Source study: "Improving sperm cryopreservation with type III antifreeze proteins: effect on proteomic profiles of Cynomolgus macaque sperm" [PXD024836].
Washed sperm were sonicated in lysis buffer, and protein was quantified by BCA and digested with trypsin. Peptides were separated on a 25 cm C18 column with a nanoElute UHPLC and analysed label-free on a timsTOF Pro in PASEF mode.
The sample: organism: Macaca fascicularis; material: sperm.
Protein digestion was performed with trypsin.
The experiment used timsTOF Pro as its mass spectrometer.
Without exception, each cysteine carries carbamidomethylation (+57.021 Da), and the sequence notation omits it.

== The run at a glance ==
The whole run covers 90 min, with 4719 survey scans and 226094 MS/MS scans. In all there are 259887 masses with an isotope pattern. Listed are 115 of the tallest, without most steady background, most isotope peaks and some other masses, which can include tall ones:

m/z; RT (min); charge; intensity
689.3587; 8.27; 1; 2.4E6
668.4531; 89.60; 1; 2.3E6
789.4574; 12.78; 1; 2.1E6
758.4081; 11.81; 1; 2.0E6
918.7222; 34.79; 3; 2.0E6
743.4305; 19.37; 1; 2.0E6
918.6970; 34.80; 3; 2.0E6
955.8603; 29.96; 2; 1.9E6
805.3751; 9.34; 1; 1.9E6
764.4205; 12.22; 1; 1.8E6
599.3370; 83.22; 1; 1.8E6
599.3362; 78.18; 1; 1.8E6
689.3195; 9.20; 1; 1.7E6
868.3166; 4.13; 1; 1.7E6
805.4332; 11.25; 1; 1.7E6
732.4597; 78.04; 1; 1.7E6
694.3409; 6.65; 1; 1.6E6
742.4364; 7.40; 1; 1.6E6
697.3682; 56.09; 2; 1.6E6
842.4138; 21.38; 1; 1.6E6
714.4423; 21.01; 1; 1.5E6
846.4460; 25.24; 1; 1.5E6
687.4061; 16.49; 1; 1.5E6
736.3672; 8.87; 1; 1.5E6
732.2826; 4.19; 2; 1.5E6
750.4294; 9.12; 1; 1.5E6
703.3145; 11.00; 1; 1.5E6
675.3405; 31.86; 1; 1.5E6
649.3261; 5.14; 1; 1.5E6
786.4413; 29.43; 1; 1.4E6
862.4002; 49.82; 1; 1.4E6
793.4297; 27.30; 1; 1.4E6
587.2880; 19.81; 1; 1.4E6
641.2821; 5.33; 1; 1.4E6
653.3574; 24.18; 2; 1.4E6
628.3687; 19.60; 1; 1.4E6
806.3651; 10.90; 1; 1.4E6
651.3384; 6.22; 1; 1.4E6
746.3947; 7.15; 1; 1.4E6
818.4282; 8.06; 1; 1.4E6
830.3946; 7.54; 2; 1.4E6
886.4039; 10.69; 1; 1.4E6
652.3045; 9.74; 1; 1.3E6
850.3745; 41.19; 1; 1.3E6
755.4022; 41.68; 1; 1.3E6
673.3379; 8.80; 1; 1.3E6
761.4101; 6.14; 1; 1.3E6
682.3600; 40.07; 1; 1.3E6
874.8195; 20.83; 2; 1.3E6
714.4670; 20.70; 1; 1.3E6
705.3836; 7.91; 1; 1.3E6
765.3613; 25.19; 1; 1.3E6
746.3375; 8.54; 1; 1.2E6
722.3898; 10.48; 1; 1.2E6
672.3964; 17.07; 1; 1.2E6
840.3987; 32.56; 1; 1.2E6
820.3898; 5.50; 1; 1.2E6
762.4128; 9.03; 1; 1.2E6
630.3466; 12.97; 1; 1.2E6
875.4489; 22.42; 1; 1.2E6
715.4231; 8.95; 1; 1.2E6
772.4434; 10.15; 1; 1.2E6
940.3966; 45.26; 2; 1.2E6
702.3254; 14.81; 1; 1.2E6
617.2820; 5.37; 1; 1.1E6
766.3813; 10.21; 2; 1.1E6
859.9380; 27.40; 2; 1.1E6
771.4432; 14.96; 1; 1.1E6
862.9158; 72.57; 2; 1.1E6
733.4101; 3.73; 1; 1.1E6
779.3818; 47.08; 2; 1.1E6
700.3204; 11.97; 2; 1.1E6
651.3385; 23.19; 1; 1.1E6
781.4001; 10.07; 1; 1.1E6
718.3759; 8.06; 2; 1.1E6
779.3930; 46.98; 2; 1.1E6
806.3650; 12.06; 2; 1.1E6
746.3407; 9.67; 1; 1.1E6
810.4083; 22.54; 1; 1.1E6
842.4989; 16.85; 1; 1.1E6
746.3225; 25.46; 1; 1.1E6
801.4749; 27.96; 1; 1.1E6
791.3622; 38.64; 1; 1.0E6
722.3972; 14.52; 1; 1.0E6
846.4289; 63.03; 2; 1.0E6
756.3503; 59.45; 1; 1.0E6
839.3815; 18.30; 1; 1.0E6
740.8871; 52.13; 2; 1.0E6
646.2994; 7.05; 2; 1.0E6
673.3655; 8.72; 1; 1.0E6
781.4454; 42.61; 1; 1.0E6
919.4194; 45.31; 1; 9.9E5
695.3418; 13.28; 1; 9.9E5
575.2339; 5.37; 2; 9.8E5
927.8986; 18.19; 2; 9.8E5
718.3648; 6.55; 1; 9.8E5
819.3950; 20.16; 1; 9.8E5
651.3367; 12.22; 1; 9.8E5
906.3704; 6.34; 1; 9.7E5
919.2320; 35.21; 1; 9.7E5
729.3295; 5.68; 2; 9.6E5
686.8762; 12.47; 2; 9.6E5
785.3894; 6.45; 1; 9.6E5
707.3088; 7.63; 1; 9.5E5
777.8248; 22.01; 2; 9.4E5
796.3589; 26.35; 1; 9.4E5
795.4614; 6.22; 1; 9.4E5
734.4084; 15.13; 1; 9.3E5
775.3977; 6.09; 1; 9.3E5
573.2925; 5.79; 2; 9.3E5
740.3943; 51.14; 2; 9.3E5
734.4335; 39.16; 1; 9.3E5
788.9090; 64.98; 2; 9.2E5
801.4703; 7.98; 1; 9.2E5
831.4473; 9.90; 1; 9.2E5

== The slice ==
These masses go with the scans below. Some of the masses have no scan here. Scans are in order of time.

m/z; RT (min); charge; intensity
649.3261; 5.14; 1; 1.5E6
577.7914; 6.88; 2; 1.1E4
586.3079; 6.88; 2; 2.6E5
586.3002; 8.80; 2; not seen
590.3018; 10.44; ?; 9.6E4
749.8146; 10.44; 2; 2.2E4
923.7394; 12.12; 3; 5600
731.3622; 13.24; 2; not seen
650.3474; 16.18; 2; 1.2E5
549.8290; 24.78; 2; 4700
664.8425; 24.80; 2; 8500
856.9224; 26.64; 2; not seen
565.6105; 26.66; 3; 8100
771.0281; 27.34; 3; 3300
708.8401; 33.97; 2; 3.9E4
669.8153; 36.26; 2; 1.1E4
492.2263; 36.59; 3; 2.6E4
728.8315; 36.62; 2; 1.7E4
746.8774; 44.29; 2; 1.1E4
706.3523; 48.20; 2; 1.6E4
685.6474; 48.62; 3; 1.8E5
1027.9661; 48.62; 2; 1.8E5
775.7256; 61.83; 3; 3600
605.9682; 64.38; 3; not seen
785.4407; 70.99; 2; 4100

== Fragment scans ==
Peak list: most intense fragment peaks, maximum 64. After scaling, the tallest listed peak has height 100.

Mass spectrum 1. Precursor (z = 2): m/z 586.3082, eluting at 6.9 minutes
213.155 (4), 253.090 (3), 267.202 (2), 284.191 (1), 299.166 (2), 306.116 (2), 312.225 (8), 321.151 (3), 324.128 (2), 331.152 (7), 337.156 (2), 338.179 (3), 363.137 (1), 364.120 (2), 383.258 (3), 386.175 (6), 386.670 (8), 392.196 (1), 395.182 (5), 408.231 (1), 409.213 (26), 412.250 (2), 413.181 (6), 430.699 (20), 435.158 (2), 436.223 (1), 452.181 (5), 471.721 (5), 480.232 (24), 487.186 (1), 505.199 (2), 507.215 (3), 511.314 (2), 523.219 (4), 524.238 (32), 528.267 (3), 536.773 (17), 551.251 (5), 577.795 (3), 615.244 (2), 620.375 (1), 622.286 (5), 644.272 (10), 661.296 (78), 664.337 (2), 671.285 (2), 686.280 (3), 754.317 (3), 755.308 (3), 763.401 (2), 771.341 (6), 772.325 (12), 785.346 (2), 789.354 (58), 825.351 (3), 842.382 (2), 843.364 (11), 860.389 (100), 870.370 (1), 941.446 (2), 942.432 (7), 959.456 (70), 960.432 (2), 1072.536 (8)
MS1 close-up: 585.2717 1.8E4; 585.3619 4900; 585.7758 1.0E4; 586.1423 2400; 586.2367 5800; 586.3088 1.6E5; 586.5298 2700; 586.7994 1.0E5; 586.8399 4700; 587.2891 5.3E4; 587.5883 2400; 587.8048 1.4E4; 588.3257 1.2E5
Candidate: VLVAQHDAYR
Reliability: near certain, 99%
Matched peaks: 860.389 is y7, 661.296 is y5, 959.456 is y8, 789.354 is y6, 524.238 is y4, 409.213 is y3, 480.232 is y8^2, 430.699 is y7^2, 536.773 is y9^2, 772.325 is y6-NH3, 843.364 is y7-NH3, 644.272 is y5-NH3, 386.670 is y6-NH3^2, 312.225 is b3, 1072.536 is y9, 942.432 is y8-NH3, 331.152 is y5^2, 386.175 is y6-H2O^2, 771.341 is y6-H2O, 452.181 is internal-AQHD, 395.182 is y6^2, 471.721 is y8-NH3^2, 213.155 is b2, 383.258 is b4, 507.215 is y4-NH3, 577.795 is precursor-NH3^2, 321.151 is y2-NH3, 253.090 is internal-HD, 338.179 is y2, 528.267 is y9-NH3^2, 299.166 is internal-VAQ, 412.250 is internal-LVAQ, 337.156 is internal-AQH, 763.401 is b7, 842.382 is y7-H2O, 511.314 is b5, 941.446 is y8-H2O, 324.128 is internal-HDA, 487.186 is internal-HDAY, 436.223 is internal-VAQH, 284.191 is internal-LVA

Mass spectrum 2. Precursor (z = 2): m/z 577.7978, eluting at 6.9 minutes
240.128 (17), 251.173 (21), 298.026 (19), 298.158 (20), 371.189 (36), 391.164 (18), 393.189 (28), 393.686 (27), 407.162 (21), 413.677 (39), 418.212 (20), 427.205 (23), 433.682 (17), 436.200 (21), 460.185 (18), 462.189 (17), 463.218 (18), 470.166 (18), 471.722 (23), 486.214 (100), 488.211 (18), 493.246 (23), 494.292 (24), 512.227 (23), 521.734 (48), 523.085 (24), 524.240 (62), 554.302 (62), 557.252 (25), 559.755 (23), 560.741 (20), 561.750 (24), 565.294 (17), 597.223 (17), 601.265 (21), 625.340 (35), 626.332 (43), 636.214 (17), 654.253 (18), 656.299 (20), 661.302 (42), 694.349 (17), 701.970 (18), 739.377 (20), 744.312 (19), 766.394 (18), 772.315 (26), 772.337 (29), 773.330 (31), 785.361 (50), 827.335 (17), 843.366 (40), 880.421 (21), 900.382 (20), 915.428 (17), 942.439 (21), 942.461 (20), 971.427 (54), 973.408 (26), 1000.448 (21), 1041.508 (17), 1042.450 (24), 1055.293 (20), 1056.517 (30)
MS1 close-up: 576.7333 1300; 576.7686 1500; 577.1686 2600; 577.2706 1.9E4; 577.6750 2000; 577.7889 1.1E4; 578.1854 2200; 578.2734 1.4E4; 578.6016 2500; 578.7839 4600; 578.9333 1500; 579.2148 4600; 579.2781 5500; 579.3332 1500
Relative to scan 1, the neutral mass is about 17.02 Da lighter. Shared peaks include scan 1's y4 and y5. Shifted by that mass, divided by the ion's charge: that scan's b5 to 494.292, y6 to 772.337, y7 to 843.366, y8 to 942.439, y8^2 to 471.722.
Candidate: VLVAQ[-17.0265]HDAYR
Reliability: toss-up, 60%
Alternative assignments: other (toss-up, 40%)
Matched peaks: 524.240 is y4, 661.302 is y5, 843.366 is y7, 413.677 is y7-NH3^2, 772.337 is y6, 494.292 is b5, 471.722 is y8^2, 942.439 is y8, 463.218 is y8-NH3^2

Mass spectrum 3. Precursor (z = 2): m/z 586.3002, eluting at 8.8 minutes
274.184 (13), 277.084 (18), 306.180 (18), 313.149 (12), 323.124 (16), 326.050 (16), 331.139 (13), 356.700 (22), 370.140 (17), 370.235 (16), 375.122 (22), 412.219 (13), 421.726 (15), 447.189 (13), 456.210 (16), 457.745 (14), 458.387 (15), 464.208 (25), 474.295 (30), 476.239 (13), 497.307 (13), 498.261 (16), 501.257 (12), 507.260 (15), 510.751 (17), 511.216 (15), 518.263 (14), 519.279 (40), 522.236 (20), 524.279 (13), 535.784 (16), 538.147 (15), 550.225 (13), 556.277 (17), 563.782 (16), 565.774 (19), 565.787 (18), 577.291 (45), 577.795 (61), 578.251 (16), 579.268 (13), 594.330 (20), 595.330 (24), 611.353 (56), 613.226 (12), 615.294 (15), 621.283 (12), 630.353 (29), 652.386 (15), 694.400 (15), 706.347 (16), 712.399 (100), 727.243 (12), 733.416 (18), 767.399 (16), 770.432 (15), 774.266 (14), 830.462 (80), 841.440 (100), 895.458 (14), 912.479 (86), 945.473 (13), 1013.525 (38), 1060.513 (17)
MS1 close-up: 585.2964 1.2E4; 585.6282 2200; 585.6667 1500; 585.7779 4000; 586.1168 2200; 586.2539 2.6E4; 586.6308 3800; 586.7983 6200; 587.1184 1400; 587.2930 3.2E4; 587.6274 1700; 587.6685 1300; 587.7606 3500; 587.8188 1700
Candidate: TGTAETHSLVR
Reliability: near certain, 99%
Matched peaks: 841.440 is y7, 712.399 is y6, 912.479 is y8, 577.795 is precursor-NH3^2, 611.353 is y5, 577.291 is precursor-H2O^2, 1013.525 is y9, 474.295 is y4, 356.700 is y6^2, 594.330 is y5-NH3, 306.180 is y5^2, 498.261 is y9-H2O^2, 370.235 is y3-NH3, 535.784 is y10^2, 507.260 is y9^2, 694.400 is y6-H2O, 895.458 is y8-NH3, 274.184 is y2, 412.219 is y7-H2O^2, 313.149 is b4-H2O

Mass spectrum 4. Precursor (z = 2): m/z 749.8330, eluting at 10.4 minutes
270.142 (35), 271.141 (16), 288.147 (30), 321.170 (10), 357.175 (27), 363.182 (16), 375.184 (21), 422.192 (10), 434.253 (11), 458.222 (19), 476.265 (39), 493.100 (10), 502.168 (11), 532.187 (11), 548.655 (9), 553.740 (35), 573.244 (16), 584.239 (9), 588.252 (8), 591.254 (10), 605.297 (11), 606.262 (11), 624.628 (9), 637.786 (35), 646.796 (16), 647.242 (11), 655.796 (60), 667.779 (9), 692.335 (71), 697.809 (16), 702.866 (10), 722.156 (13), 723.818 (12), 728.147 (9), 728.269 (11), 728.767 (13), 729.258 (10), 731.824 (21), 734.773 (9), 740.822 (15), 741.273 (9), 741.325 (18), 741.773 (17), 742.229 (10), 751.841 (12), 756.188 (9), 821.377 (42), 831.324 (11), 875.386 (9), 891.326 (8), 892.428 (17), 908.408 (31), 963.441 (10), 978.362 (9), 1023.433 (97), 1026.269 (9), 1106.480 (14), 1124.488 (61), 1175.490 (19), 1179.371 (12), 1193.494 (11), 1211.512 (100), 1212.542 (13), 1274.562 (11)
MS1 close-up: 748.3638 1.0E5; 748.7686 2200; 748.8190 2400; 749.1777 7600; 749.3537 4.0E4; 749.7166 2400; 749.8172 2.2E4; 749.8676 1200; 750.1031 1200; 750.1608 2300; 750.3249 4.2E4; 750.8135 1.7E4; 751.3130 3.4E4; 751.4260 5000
Candidate: STVSTDSESELESK
Reliability: near certain, 99%
Matched peaks: 1211.512 is y11, 1023.433 is y9, 692.335 is y6, 1124.488 is y10, 655.796 is y12^2, 821.377 is y7, 476.265 is y4, 553.740 is y10-H2O^2, 270.142 is b3-H2O, 908.408 is y8, 357.175 is b4-H2O, 375.184 is b4, 458.222 is b5-H2O, 741.325 is precursor-NH3^2, 697.809 is y13-NH3^2, 573.244 is b6-H2O, 363.182 is y3, 740.822 is precursor-H2O^2, 1106.480 is y10-H2O, 1193.494 is y11-H2O, 606.262 is y11^2, 591.254 is b6

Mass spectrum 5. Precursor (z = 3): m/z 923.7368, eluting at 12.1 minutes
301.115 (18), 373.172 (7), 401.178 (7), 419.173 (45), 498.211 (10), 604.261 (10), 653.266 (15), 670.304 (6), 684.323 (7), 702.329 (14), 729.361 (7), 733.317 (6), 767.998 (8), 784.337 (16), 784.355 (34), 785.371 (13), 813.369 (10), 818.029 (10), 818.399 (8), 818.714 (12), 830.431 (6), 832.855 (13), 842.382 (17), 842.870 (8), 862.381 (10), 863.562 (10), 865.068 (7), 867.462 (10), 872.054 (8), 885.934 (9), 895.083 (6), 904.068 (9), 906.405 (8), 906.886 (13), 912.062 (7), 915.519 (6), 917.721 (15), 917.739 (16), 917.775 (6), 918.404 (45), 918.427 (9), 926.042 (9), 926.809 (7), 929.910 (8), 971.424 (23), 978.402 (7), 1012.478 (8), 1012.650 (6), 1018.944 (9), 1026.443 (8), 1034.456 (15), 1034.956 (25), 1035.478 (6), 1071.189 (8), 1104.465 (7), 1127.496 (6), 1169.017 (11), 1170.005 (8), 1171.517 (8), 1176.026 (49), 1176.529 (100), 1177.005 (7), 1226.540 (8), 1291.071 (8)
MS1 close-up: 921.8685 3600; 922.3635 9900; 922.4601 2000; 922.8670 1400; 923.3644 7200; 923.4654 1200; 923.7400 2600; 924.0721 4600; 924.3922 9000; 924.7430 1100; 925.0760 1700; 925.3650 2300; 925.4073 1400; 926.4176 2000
Candidate: STETPSVQQEPATHTAQDQATEPCR
Reliability: very likely, 90%
Matched peaks: 1176.529 is y21^2 isotope, 1176.026 is y21^2, 419.173 is b4, 784.355 is y14-H2O^2, 1034.956 is y18^2 isotope, 917.739 is precursor-H2O^3, 1034.456 is y18^2, 702.329 is b7, 832.855 is y15-H2O^2, 498.211 is b5-H2O, 813.369 is b8-NH3, 1018.944 is b19^2, 906.405 is y16^2, 1226.540 is y22^2, 1291.071 is y23^2, 684.323 is b7-H2O, 1104.465 is y9, 1127.496 is y20^2, 733.317 is y6

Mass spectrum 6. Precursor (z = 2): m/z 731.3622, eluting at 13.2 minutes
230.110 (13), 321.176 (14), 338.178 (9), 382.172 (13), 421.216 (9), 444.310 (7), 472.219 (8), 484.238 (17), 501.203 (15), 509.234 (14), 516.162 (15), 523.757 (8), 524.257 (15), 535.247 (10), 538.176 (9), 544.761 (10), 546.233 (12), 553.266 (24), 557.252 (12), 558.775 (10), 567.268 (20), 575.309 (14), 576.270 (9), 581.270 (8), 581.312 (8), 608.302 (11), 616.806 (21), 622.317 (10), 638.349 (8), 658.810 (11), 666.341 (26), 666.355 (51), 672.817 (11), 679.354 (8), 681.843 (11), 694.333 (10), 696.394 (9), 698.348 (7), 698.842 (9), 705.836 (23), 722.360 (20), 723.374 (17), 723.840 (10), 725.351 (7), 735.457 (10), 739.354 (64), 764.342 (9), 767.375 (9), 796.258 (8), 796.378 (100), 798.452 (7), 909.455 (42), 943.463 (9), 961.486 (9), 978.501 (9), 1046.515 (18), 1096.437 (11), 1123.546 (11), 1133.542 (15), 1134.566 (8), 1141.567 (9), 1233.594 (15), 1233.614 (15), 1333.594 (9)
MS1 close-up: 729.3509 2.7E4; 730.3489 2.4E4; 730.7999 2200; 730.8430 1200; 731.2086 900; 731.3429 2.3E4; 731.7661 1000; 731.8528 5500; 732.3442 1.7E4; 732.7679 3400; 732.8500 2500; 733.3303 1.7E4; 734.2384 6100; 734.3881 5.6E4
Candidate: TQVSHIGPGTYSSK
Reliability: near certain, 99%
Matched peaks: 796.378 is y8, 739.354 is y7, 666.355 is b6, 909.455 is y9, 553.266 is b5, 616.806 is y12^2, 722.360 is precursor-H2O^2, 567.268 is y5-H2O, 1046.515 is y10, 484.238 is y4, 723.374 is b7, 1133.542 is y11, 321.176 is y3, 230.110 is b2, 608.302 is y12-NH3^2, 1123.546 is b11-H2O, 558.775 is y11-NH3^2, 535.247 is b5-H2O, 338.178 is internal-SHI, 978.501 is b10, 961.486 is b10-NH3, 1141.567 is b11, 523.757 is y10^2

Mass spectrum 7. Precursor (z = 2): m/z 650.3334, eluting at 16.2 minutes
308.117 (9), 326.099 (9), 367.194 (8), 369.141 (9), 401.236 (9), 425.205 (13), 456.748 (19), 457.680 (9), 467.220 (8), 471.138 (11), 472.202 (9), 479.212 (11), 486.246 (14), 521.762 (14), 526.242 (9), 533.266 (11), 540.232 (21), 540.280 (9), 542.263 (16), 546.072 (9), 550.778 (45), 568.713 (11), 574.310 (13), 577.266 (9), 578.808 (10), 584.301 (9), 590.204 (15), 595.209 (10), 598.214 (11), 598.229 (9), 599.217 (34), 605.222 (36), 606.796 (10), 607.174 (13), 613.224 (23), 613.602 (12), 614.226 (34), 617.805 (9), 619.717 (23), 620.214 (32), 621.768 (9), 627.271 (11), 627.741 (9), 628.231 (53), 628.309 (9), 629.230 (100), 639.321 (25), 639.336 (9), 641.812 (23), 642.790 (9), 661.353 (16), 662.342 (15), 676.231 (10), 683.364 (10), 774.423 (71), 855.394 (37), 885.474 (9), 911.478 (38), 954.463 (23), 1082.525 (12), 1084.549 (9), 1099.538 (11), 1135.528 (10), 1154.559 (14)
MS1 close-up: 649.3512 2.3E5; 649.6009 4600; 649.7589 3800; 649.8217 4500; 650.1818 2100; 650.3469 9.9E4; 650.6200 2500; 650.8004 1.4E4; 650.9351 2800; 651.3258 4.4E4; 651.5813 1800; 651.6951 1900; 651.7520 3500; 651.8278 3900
Candidate: SLGMHISEVQAK
Reliability: near certain, 99%
Matched peaks: 774.423 is y7, 911.478 is y8, 855.394 is b8, 639.321 is b6, 954.463 is b9, 641.812 is precursor-NH3^2, 661.353 is y6, 521.762 is y9^2, 574.310 is y5, 1082.525 is b10, 533.266 is b10-NH3^2, 1099.538 is y10, 1135.528 is b11-H2O, 526.242 is b5, 467.220 is internal-HISE

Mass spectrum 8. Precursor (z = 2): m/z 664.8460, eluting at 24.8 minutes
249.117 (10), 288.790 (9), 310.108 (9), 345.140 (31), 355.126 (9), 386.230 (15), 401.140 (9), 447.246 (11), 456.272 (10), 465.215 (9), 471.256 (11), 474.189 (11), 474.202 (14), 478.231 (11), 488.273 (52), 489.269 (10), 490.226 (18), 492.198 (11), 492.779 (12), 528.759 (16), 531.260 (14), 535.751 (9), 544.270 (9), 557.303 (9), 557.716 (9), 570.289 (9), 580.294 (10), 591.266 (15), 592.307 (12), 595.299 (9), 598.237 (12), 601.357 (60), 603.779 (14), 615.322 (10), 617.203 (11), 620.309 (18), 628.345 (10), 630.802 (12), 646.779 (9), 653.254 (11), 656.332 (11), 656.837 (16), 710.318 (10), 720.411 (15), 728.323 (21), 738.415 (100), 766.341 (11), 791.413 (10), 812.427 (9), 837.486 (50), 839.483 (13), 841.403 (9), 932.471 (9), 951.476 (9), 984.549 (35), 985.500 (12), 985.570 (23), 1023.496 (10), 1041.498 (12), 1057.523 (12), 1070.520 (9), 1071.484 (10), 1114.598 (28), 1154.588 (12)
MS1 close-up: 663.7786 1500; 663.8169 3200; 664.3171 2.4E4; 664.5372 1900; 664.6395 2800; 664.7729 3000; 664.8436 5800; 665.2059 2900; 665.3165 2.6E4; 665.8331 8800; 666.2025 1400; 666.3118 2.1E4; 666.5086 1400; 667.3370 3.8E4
Candidate: TNEFVHINNLK
Reliability: near certain, 99%
Matched peaks: 738.415 is y6, 601.357 is y5, 488.273 is y4, 837.486 is y7, 984.549 is y8, 345.140 is b3, 728.323 is b6, 490.226 is internal-NEFV, 656.837 is precursor-NH3^2 isotope, 591.266 is b5, 474.202 is b4-H2O, 492.779 is y8^2, 656.332 is precursor-NH3^2, 492.198 is b4, 471.256 is y4-NH3, 478.231 is b8^2, 710.318 is b6-H2O, 557.303 is y9^2, 841.403 is b7

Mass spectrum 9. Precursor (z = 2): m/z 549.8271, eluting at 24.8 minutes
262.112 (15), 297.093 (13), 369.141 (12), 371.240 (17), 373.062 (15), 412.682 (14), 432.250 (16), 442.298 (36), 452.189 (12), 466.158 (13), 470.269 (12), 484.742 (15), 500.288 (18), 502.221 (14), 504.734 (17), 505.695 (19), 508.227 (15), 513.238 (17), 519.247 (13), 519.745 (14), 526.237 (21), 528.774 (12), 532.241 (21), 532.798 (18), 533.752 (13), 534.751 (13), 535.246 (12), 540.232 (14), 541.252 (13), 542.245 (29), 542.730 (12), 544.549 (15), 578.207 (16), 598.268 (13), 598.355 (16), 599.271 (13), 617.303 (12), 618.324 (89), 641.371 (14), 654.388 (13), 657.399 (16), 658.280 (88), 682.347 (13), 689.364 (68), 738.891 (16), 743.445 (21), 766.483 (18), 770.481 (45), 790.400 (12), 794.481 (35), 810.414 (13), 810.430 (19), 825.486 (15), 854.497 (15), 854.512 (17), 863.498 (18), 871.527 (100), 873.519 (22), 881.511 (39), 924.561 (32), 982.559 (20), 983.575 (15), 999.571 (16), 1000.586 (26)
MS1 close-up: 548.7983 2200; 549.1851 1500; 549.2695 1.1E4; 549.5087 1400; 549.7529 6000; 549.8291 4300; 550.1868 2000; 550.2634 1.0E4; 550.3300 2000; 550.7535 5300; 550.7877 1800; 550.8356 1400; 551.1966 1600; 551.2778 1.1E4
Candidate: VQTLRPVSAK
Reliability: near certain, 99%
Matched peaks: 871.527 is y8, 770.481 is y7, 881.511 is b8, 794.481 is b7, 982.559 is y9-NH3, 863.498 is b8-H2O, 766.483 is a7, 657.399 is y6, 854.497 is y8-NH3

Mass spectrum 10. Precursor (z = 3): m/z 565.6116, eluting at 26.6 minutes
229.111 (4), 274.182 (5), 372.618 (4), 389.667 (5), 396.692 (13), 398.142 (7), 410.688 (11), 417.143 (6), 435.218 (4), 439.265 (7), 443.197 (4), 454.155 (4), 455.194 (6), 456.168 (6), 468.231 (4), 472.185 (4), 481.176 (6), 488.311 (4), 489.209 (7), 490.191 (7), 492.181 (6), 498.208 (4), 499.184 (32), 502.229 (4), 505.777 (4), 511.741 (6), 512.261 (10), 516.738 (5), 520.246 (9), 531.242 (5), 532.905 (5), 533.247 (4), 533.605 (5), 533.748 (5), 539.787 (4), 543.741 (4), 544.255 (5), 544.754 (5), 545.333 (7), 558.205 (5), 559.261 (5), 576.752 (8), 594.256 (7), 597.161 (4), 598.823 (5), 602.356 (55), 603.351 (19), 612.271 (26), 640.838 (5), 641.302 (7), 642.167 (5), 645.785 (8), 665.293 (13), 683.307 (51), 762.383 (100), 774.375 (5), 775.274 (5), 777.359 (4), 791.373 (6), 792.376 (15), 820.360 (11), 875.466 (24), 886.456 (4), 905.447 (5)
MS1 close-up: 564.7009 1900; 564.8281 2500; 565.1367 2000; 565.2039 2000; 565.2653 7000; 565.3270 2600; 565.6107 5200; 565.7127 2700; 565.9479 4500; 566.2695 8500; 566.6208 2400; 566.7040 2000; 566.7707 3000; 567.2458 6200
Candidate: YD[-18.0106]HTLAHICGGTLVR
Reliability: toss-up, 55%
Alternative assignments: YDHT[-18.0106]LAHICGGTLVR (long shot, 30%); other (long shot, 15%)
The site of the modification is ambiguous.
Matched peaks, assuming the first: 762.383 is y7, 602.356 is y6, 683.307 is b6, 499.184 is b4, 612.271 is b5, 875.466 is y8, 665.293 is b6-H2O, 410.688 is b7^2, 820.360 is b7, 645.785 is b12-H2O^2, 594.256 is b5-H2O, 398.142 is b3, 545.333 is y5, 481.176 is b4-H2O, 274.182 is y2, 598.823 is y11^2, 640.838 is y12-NH3^2, 488.311 is y4

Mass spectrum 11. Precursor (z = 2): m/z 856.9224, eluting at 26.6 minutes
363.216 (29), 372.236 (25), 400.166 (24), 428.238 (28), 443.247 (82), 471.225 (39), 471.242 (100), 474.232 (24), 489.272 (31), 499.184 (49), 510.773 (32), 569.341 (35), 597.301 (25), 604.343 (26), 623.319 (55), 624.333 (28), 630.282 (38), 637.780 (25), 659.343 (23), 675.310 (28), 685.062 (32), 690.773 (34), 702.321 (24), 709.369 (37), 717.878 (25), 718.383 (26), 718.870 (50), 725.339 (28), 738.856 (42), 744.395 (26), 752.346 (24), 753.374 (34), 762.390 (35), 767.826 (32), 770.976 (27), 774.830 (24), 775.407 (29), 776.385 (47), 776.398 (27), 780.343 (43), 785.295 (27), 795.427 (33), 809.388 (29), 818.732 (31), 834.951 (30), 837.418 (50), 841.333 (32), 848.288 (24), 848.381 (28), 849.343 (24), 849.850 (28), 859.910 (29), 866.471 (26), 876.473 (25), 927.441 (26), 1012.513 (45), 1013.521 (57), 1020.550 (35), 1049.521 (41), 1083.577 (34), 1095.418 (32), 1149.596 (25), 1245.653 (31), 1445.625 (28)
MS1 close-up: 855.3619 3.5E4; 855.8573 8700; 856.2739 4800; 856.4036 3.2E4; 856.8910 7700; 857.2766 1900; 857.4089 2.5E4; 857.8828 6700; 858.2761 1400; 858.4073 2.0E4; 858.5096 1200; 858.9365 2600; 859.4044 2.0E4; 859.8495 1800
Candidate: YDHTLAHICGGTLVR
Reliability: very likely, 90%
Matched peaks: 499.184 is b4-H2O, 630.282 is b5, 709.369 is y13-NH3^2, 762.390 is y7, 1083.577 is y10, 775.407 is y14^2, 744.395 is y7-H2O, 718.383 is y13^2 isotope, 717.878 is y13^2

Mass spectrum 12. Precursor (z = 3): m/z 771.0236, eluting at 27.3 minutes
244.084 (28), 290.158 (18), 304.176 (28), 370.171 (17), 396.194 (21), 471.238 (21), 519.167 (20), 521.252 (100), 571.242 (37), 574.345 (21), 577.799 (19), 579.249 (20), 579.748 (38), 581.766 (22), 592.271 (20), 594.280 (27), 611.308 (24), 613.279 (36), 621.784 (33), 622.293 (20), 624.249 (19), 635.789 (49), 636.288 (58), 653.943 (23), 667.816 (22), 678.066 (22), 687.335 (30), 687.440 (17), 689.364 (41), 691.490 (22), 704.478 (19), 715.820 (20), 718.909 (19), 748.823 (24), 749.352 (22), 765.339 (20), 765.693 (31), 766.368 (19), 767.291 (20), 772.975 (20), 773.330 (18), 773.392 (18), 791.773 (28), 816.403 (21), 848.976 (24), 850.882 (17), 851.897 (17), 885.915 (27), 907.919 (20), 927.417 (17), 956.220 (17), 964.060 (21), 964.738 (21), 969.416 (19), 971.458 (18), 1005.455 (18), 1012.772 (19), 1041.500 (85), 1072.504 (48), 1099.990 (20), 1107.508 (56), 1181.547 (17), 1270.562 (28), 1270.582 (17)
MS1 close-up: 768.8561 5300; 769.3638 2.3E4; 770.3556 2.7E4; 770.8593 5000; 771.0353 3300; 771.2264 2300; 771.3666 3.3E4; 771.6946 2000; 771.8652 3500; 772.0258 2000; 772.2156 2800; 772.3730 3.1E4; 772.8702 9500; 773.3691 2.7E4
Candidate: PASNQLDRDCLPEQQQQQR
Reliability: likely, 65%
Alternative assignments: other (long shot, 35%)
Matched peaks: 521.252 is y8^2, 1041.500 is y8, 636.288 is b11^2 isotope, 1107.508 is y18^2, 635.789 is b11^2, 687.335 is y5, 594.280 is b6-NH3, 748.823 is b13^2, 611.308 is b6, 579.249 is b10^2, 765.339 is precursor-NH3^3, 577.799 is y9^2, 971.458 is y15^2, 927.417 is y7-NH3, 850.882 is y13^2, 370.171 is b4, 1270.582 is b11

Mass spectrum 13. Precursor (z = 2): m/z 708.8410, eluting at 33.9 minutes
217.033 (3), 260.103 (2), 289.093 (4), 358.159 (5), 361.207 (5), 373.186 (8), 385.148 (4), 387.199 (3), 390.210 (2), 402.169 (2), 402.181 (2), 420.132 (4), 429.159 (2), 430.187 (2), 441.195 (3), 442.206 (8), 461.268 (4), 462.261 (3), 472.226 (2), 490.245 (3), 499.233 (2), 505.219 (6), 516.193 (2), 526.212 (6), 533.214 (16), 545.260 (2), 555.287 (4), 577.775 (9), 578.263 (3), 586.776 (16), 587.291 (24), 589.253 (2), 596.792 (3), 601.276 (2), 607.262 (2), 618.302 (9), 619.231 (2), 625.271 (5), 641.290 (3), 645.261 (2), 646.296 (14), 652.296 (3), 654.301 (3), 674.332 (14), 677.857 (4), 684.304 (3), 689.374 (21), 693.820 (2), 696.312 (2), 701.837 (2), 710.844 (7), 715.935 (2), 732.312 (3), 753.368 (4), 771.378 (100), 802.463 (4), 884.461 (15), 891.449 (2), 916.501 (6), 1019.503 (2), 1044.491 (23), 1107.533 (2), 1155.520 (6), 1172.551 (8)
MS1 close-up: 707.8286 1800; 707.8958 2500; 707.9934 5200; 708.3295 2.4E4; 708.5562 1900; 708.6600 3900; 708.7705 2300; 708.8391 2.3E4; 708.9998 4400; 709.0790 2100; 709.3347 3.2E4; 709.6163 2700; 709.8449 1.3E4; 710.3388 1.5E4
Candidate: LMQCLPSPEDVK
Reliability: near certain, 99%
Matched peaks: 771.378 is y7, 587.291 is y5, 1044.491 is y9, 586.776 is y10^2, 533.214 is b4, 884.461 is y8, 674.332 is y6, 646.296 is b5, 618.302 is a5, 577.775 is y10-H2O^2, 1172.551 is y10, 373.186 is b3, 1155.520 is y10-NH3, 526.212 is internal-PSPED, 505.219 is a4, 361.207 is y3, 753.368 is y7-H2O, 289.093 is internal-QC, 420.132 is internal-MQC, 441.195 is internal-PEDV, 578.263 is y10-NH3^2, 652.296 is y11^2, 490.245 is y4, 260.103 is internal-MQ, 429.159 is internal-SPED, 516.193 is b4-NH3

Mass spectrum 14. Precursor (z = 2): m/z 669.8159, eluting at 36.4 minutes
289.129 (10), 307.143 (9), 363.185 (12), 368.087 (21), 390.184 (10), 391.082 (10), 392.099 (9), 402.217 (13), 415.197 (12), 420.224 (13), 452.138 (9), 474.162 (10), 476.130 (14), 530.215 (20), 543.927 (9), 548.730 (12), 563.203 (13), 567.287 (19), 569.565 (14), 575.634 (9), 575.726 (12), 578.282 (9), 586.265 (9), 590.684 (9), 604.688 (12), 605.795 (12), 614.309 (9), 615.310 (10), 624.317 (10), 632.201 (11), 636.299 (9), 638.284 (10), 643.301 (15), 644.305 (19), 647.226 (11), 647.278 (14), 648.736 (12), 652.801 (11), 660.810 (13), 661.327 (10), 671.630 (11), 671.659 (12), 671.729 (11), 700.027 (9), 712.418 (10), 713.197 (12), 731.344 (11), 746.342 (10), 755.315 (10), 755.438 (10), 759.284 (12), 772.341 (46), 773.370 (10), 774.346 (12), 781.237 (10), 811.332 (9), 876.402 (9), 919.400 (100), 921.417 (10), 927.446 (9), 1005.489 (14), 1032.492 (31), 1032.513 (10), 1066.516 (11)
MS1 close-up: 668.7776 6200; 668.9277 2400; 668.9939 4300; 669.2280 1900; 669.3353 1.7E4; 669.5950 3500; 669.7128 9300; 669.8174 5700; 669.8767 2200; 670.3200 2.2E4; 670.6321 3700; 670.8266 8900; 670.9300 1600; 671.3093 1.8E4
Candidate: EREDIEFICK
Reliability: near certain, 98%
Matched peaks: 919.400 is b7, 772.341 is b6, 1032.492 is b8, 530.215 is b4, 567.287 is y4, 643.301 is b5, 660.810 is precursor-H2O^2, 420.224 is y3, 415.197 is b3, 755.315 is b6-NH3, 289.129 is y2-H2O, 307.143 is y2

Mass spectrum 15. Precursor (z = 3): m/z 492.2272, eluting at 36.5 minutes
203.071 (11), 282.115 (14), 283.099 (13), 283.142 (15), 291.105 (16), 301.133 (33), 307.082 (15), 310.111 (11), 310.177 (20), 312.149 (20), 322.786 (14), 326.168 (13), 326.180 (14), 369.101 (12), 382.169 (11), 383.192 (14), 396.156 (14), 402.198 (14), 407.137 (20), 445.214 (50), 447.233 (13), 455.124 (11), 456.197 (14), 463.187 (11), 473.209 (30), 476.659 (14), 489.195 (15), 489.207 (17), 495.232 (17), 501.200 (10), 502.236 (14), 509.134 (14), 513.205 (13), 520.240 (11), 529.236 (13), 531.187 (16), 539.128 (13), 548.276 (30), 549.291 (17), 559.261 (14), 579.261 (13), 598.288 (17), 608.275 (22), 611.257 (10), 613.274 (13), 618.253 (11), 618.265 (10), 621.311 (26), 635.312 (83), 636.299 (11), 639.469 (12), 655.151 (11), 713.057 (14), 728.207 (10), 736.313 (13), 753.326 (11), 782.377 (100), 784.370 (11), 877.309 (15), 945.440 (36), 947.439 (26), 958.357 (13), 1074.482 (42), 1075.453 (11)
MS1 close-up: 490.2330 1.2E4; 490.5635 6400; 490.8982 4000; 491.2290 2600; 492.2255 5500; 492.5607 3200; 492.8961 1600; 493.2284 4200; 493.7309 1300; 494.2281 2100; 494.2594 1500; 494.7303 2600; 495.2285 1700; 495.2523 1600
Candidate: ADLTEYFSTHYK
Reliability: near certain, 99%
Matched peaks: 782.377 is y6, 635.312 is y5, 1074.482 is y8, 945.440 is y7, 548.276 is y4, 473.209 is internal-FSTH, 310.177 is y2, 489.207 is internal-STHY, 383.192 is b4-H2O, 447.233 is y3, 579.261 is y9-H2O^2, 529.236 is y8-NH3^2, 636.299 is y10-NH3^2

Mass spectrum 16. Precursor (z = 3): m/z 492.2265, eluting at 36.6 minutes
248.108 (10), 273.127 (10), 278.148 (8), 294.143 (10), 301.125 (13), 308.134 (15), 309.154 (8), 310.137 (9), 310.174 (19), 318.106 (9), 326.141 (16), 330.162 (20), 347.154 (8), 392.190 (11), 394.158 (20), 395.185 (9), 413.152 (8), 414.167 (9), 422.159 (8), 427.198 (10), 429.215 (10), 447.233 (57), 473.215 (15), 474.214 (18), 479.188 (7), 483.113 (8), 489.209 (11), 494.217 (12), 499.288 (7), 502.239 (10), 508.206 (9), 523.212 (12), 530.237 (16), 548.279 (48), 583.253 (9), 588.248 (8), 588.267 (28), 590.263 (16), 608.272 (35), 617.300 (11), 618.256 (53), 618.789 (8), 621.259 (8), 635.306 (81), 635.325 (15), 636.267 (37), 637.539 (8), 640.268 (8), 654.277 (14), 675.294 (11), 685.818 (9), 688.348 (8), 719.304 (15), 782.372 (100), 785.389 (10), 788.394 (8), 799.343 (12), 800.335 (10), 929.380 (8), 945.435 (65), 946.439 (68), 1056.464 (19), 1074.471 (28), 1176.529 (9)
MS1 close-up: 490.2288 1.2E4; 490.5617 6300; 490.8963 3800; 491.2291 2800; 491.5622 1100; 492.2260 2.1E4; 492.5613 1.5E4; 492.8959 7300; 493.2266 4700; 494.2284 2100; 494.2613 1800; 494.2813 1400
Same precursor as scan 15 and at about the same time. Shared peaks include scan 15's y2, y3, y4, y5, y6, y7 and y8.
Candidate: ADLTEYFSTHYK
Reliability: near certain, 99%
Matched peaks: 782.372 is y6, 635.306 is y5, 946.439 is y7 isotope, 945.435 is y7, 447.233 is y3, 548.279 is y4, 588.267 is y9^2, 1074.471 is y8, 330.162 is internal-DLT, 394.158 is internal-TEY, 310.174 is y2, 1056.464 is y8-H2O, 326.141 is internal-STH, 530.237 is b5, 473.215 is y7^2, 308.134 is internal-STH-H2O, 301.125 is internal-HY, 675.294 is b6-H2O, 617.300 is y5-H2O, 583.253 is b10^2, 309.154 is y5-H2O^2

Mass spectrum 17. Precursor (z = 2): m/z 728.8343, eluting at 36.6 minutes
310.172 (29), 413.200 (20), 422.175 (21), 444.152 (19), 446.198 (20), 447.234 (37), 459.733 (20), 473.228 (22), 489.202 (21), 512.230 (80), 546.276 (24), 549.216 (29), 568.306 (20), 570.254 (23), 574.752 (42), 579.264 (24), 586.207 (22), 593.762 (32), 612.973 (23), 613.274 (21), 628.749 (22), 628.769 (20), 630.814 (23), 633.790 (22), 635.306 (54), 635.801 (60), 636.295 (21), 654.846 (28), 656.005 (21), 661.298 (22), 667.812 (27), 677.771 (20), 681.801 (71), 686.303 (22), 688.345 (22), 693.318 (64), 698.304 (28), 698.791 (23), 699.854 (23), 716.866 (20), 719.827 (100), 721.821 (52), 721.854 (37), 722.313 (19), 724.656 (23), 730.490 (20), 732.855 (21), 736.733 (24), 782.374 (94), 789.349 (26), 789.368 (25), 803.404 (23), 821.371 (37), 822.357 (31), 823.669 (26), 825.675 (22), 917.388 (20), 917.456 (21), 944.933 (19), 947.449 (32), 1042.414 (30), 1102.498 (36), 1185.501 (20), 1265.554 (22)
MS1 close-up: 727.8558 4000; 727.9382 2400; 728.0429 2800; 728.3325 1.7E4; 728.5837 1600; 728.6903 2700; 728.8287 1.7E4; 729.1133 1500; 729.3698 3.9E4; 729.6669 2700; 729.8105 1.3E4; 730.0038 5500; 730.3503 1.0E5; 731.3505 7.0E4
Relative to scan 16, the neutral mass is about 18.00 Da lighter. The peaks in common include scan 16's y2, y3, y5 and y6. Shifted by that mass, divided by the ion's charge: scan 16's b5 to 512.230, y9^2 to 579.264.
Candidate: ADLT[-18.0106]EYFSTHYK
Reliability: toss-up, 60%
Alternative assignments: ADLTE[-18.0106]YFSTHYK (long shot, 30%)
The site of the modification is ambiguous.
Matched peaks, assuming the first: 719.827 is precursor-H2O^2, 782.374 is y6, 512.230 is b5, 693.318 is y11^2, 635.801 is y10^2, 635.306 is y5, 447.234 is y3, 822.357 is b7, 310.172 is y2, 579.264 is y9^2, 570.254 is y9-H2O^2, 473.228 is y7^2, 489.202 is internal-STHY

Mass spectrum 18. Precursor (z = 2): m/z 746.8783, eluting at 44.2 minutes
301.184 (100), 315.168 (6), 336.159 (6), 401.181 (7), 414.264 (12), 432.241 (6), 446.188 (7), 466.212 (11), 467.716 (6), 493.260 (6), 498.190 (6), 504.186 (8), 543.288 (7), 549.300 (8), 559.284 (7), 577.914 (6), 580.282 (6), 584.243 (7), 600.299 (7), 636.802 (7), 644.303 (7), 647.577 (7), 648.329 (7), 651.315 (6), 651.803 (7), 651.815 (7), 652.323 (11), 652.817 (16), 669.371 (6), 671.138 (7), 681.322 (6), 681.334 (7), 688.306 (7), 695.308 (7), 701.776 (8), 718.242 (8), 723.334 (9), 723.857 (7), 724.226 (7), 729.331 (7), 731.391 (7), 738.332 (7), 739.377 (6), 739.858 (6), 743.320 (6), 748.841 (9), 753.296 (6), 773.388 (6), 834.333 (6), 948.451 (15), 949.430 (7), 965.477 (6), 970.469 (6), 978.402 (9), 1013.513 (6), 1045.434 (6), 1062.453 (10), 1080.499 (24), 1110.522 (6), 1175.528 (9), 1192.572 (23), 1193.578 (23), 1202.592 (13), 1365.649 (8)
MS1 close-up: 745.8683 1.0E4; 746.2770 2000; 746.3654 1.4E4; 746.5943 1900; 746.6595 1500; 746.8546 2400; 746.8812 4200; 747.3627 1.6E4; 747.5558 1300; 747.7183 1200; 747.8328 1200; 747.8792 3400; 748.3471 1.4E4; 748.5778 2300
Candidate: KYGDLANWMIPGK
Reliability: likely, 80%
Alternative assignments: other (long shot, 20%)
Matched peaks: 301.184 is y3, 1193.578 is b10 isotope, 1192.572 is b10, 948.451 is b8, 414.264 is y4, 466.212 is b8-NH3^2, 1062.453 is b9-NH3, 1175.528 is b10-NH3, 731.391 is y6, 559.284 is b5-H2O, 636.802 is b11-NH3^2, 648.329 is b6

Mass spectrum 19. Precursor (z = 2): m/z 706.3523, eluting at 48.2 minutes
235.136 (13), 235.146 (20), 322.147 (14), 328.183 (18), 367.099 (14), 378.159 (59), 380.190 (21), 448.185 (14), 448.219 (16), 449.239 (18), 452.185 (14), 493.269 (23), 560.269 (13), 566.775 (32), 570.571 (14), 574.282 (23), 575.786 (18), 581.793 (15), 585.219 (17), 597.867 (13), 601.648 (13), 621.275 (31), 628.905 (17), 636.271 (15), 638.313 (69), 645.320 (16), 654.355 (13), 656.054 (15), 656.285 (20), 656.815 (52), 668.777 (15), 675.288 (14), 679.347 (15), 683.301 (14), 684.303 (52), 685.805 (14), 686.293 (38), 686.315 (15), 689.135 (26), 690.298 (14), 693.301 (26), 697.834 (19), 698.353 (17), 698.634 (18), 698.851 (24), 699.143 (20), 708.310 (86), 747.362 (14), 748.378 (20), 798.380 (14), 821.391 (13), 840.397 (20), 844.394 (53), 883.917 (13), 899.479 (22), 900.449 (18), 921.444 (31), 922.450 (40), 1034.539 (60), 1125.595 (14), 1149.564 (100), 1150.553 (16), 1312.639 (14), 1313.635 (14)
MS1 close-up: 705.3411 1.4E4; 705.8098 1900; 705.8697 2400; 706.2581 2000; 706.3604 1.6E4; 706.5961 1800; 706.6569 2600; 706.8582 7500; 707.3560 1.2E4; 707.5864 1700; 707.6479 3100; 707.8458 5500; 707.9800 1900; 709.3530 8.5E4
Candidate: VYDLT[-18.0106]SLAQEYK
Reliability: long shot, 20%
Alternative assignments: VYDLTS[-18.0106]LAQEYK (long shot, 15%); other (likely, 65%)
The site of the modification is ambiguous.
Matched peaks, assuming the first: 1149.564 is y10, 638.313 is y5, 1034.539 is y9, 378.159 is b3, 656.815 is y11^2, 566.775 is y10-NH3^2, 621.275 is y5-NH3, 921.444 is y8, 574.282 is b5, 235.146 is a2, 697.834 is precursor-NH3^2, 1313.635 is y11 isotope, 1312.639 is y11, 821.391 is y7-NH3

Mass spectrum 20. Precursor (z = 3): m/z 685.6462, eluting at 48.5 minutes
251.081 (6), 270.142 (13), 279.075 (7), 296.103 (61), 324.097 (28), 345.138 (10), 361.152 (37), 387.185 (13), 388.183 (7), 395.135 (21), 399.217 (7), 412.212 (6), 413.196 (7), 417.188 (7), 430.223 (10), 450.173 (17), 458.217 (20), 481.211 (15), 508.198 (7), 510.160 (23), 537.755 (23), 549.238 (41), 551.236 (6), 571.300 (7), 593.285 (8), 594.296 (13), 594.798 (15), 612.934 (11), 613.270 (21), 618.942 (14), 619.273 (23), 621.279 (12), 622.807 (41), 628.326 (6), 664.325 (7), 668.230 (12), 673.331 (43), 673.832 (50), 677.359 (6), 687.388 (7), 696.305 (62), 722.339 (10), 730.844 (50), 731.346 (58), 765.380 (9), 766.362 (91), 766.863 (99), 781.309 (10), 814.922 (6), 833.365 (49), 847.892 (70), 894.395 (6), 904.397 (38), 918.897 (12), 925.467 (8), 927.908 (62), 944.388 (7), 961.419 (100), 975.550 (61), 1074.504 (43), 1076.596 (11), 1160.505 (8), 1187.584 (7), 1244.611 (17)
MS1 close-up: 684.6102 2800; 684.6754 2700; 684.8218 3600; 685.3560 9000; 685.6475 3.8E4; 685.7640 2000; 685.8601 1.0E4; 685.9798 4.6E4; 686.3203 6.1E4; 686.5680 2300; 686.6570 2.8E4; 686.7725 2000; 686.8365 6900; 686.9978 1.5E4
Candidate: SICYADTGLLGAHFVCDR
Reliability: near certain, 99%
Matched peaks: 961.419 is y8, 766.863 is y14^2 isotope, 766.362 is y14^2, 847.892 is y15^2, 927.908 is y16^2, 696.305 is y5, 296.103 is internal-CY-CO, 731.346 is y13^2 isotope, 730.844 is y13^2, 673.832 is y12^2 isotope, 833.365 is y6, 673.331 is y12^2, 1074.504 is y9, 622.807 is y11^2, 549.238 is y4, 904.397 is y7, 361.152 is b3, 324.097 is internal-CY, 537.755 is y9^2, 619.273 is y16^3 isotope, 510.160 is internal-CYAD, 395.135 is internal-CYA, 450.173 is y3, 1244.611 is y11, 481.211 is y8^2, 594.798 is y10^2 isotope, 618.942 is y16^3, 387.185 is internal-DTGL, 594.296 is y10^2, 918.897 is y16-H2O^2, 722.339 is y13-NH3^2, 345.138 is internal-ADTG, 1187.584 is y10, 944.388 is y8-NH3, 664.325 is y12-H2O^2, 417.188 is y6^2

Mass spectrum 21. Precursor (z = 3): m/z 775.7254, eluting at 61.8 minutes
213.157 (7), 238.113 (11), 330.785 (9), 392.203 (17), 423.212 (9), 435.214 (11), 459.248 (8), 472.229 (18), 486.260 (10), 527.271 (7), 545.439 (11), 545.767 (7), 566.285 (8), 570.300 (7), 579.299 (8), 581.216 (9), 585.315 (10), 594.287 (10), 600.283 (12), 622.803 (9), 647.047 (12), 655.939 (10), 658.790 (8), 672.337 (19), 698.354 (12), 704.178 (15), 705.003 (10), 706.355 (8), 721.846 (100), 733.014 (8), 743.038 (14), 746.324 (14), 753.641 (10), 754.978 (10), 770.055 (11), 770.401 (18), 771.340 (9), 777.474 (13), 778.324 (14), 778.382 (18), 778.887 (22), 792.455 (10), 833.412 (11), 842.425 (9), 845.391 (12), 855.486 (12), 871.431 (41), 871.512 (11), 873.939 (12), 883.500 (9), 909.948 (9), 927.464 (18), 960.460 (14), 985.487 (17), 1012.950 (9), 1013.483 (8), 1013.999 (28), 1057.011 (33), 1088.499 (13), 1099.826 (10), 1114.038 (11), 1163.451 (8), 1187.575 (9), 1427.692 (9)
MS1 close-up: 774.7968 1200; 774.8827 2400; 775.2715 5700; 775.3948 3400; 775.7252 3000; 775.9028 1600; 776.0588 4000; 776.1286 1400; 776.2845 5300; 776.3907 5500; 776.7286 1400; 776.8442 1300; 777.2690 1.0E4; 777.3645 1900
Candidate: VLSGDLGQLPTGVQDFVEHSAR
Reliability: near certain, 99%
Matched peaks: 721.846 is y13^2, 1057.011 is y20^2, 778.887 is y14^2 isotope, 770.401 is b8, 778.382 is y14^2, 472.229 is b5, 927.464 is y17^2, 960.460 is y8, 1088.499 is y9, 855.486 is a9, 698.354 is y6, 770.055 is precursor-NH3^3, 833.412 is y15-H2O^2, 705.003 is y20^3, 585.315 is b6, 594.287 is y10^2, 842.425 is y15^2, 423.212 is y7^2, 883.500 is b9, 622.803 is y11^2, 1187.575 is y10, 1013.483 is y19^2, 213.157 is b2

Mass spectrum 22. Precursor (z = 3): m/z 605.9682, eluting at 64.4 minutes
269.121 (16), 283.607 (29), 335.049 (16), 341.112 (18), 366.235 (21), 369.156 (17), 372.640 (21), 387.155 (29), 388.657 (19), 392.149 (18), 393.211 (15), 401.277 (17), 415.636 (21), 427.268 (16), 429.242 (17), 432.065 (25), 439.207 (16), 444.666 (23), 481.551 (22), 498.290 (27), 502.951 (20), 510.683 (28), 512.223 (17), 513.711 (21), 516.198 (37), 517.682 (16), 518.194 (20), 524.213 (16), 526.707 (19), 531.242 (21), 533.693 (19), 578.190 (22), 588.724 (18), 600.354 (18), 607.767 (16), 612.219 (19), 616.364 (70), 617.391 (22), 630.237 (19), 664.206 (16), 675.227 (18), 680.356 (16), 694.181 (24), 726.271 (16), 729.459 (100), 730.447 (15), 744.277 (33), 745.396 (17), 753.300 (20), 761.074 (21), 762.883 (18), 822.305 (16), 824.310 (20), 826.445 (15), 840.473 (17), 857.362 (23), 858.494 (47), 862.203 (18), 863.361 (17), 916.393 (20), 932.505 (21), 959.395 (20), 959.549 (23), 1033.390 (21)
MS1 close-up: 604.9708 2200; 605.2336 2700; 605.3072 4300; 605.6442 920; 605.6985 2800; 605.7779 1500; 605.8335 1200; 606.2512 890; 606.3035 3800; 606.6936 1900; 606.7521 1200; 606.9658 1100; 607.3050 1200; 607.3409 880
Candidate: QEQEDNLTEITNLLR
Reliability: very likely, 90%
Matched peaks: 729.459 is y6, 858.494 is y7, 744.277 is b6, 857.362 is b7, 959.549 is y8, 630.237 is b5, 612.219 is b5-H2O, 726.271 is b6-H2O

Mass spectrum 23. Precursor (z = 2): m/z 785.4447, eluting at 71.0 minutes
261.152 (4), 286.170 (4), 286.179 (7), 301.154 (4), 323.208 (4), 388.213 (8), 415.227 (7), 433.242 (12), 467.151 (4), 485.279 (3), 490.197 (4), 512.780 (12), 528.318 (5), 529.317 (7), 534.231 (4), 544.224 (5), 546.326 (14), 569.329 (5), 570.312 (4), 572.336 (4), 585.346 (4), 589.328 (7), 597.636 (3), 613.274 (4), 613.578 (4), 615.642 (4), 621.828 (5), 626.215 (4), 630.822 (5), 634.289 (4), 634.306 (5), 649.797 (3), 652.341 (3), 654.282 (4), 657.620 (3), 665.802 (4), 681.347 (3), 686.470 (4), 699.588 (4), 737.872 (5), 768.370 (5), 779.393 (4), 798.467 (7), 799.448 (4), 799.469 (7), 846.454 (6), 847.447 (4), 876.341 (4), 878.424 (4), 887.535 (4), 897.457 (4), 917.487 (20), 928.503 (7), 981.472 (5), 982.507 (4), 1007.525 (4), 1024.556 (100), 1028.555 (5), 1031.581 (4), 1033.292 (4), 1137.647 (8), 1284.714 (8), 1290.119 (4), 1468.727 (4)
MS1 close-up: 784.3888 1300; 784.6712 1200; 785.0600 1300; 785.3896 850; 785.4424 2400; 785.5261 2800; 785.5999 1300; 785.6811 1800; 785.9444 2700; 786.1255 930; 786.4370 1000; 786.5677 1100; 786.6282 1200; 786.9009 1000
Candidate: SVVFLPEPLLNDVK
Reliability: very likely, 90%
Matched peaks: 1024.556 is y9, 546.326 is b5, 433.242 is b4, 512.780 is y9^2, 1284.714 is y11, 1137.647 is y10, 799.469 is y7 isotope, 798.467 is y7, 528.318 is b5-H2O, 569.329 is y10^2

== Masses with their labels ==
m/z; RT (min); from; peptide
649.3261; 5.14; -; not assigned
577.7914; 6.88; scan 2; VLVAQ[-17.0265]HDAYR (uncertain)
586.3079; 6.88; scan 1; VLVAQHDAYR
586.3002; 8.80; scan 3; TGTAETHSLVR
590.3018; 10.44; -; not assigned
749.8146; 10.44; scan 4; STVSTDSESELESK
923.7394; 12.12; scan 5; STETPSVQQEPATHTAQDQATEPCR
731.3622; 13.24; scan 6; TQVSHIGPGTYSSK
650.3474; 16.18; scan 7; SLGMHISEVQAK
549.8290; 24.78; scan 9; VQTLRPVSAK
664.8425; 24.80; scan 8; TNEFVHINNLK
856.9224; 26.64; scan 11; YDHTLAHICGGTLVR
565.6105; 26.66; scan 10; YD[-18.0106]HTLAHICGGTLVR (site uncertain)
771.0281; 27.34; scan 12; PASNQLDRDCLPEQQQQQR (uncertain)
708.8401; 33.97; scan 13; LMQCLPSPEDVK
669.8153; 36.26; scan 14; EREDIEFICK
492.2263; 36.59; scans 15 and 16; ADLTEYFSTHYK
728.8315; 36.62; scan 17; ADLT[-18.0106]EYFSTHYK (site uncertain)
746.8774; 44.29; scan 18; KYGDLANWMIPGK (uncertain)
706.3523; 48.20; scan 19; VYDLT[-18.0106]SLAQEYK (only a guess)
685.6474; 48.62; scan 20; SICYADTGLLGAHFVCDR
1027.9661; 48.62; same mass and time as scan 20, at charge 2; SICYADTGLLGAHFVCDR
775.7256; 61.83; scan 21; VLSGDLGQLPTGVQDFVEHSAR
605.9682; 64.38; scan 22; QEQEDNLTEITNLLR
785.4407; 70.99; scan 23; SVVFLPEPLLNDVK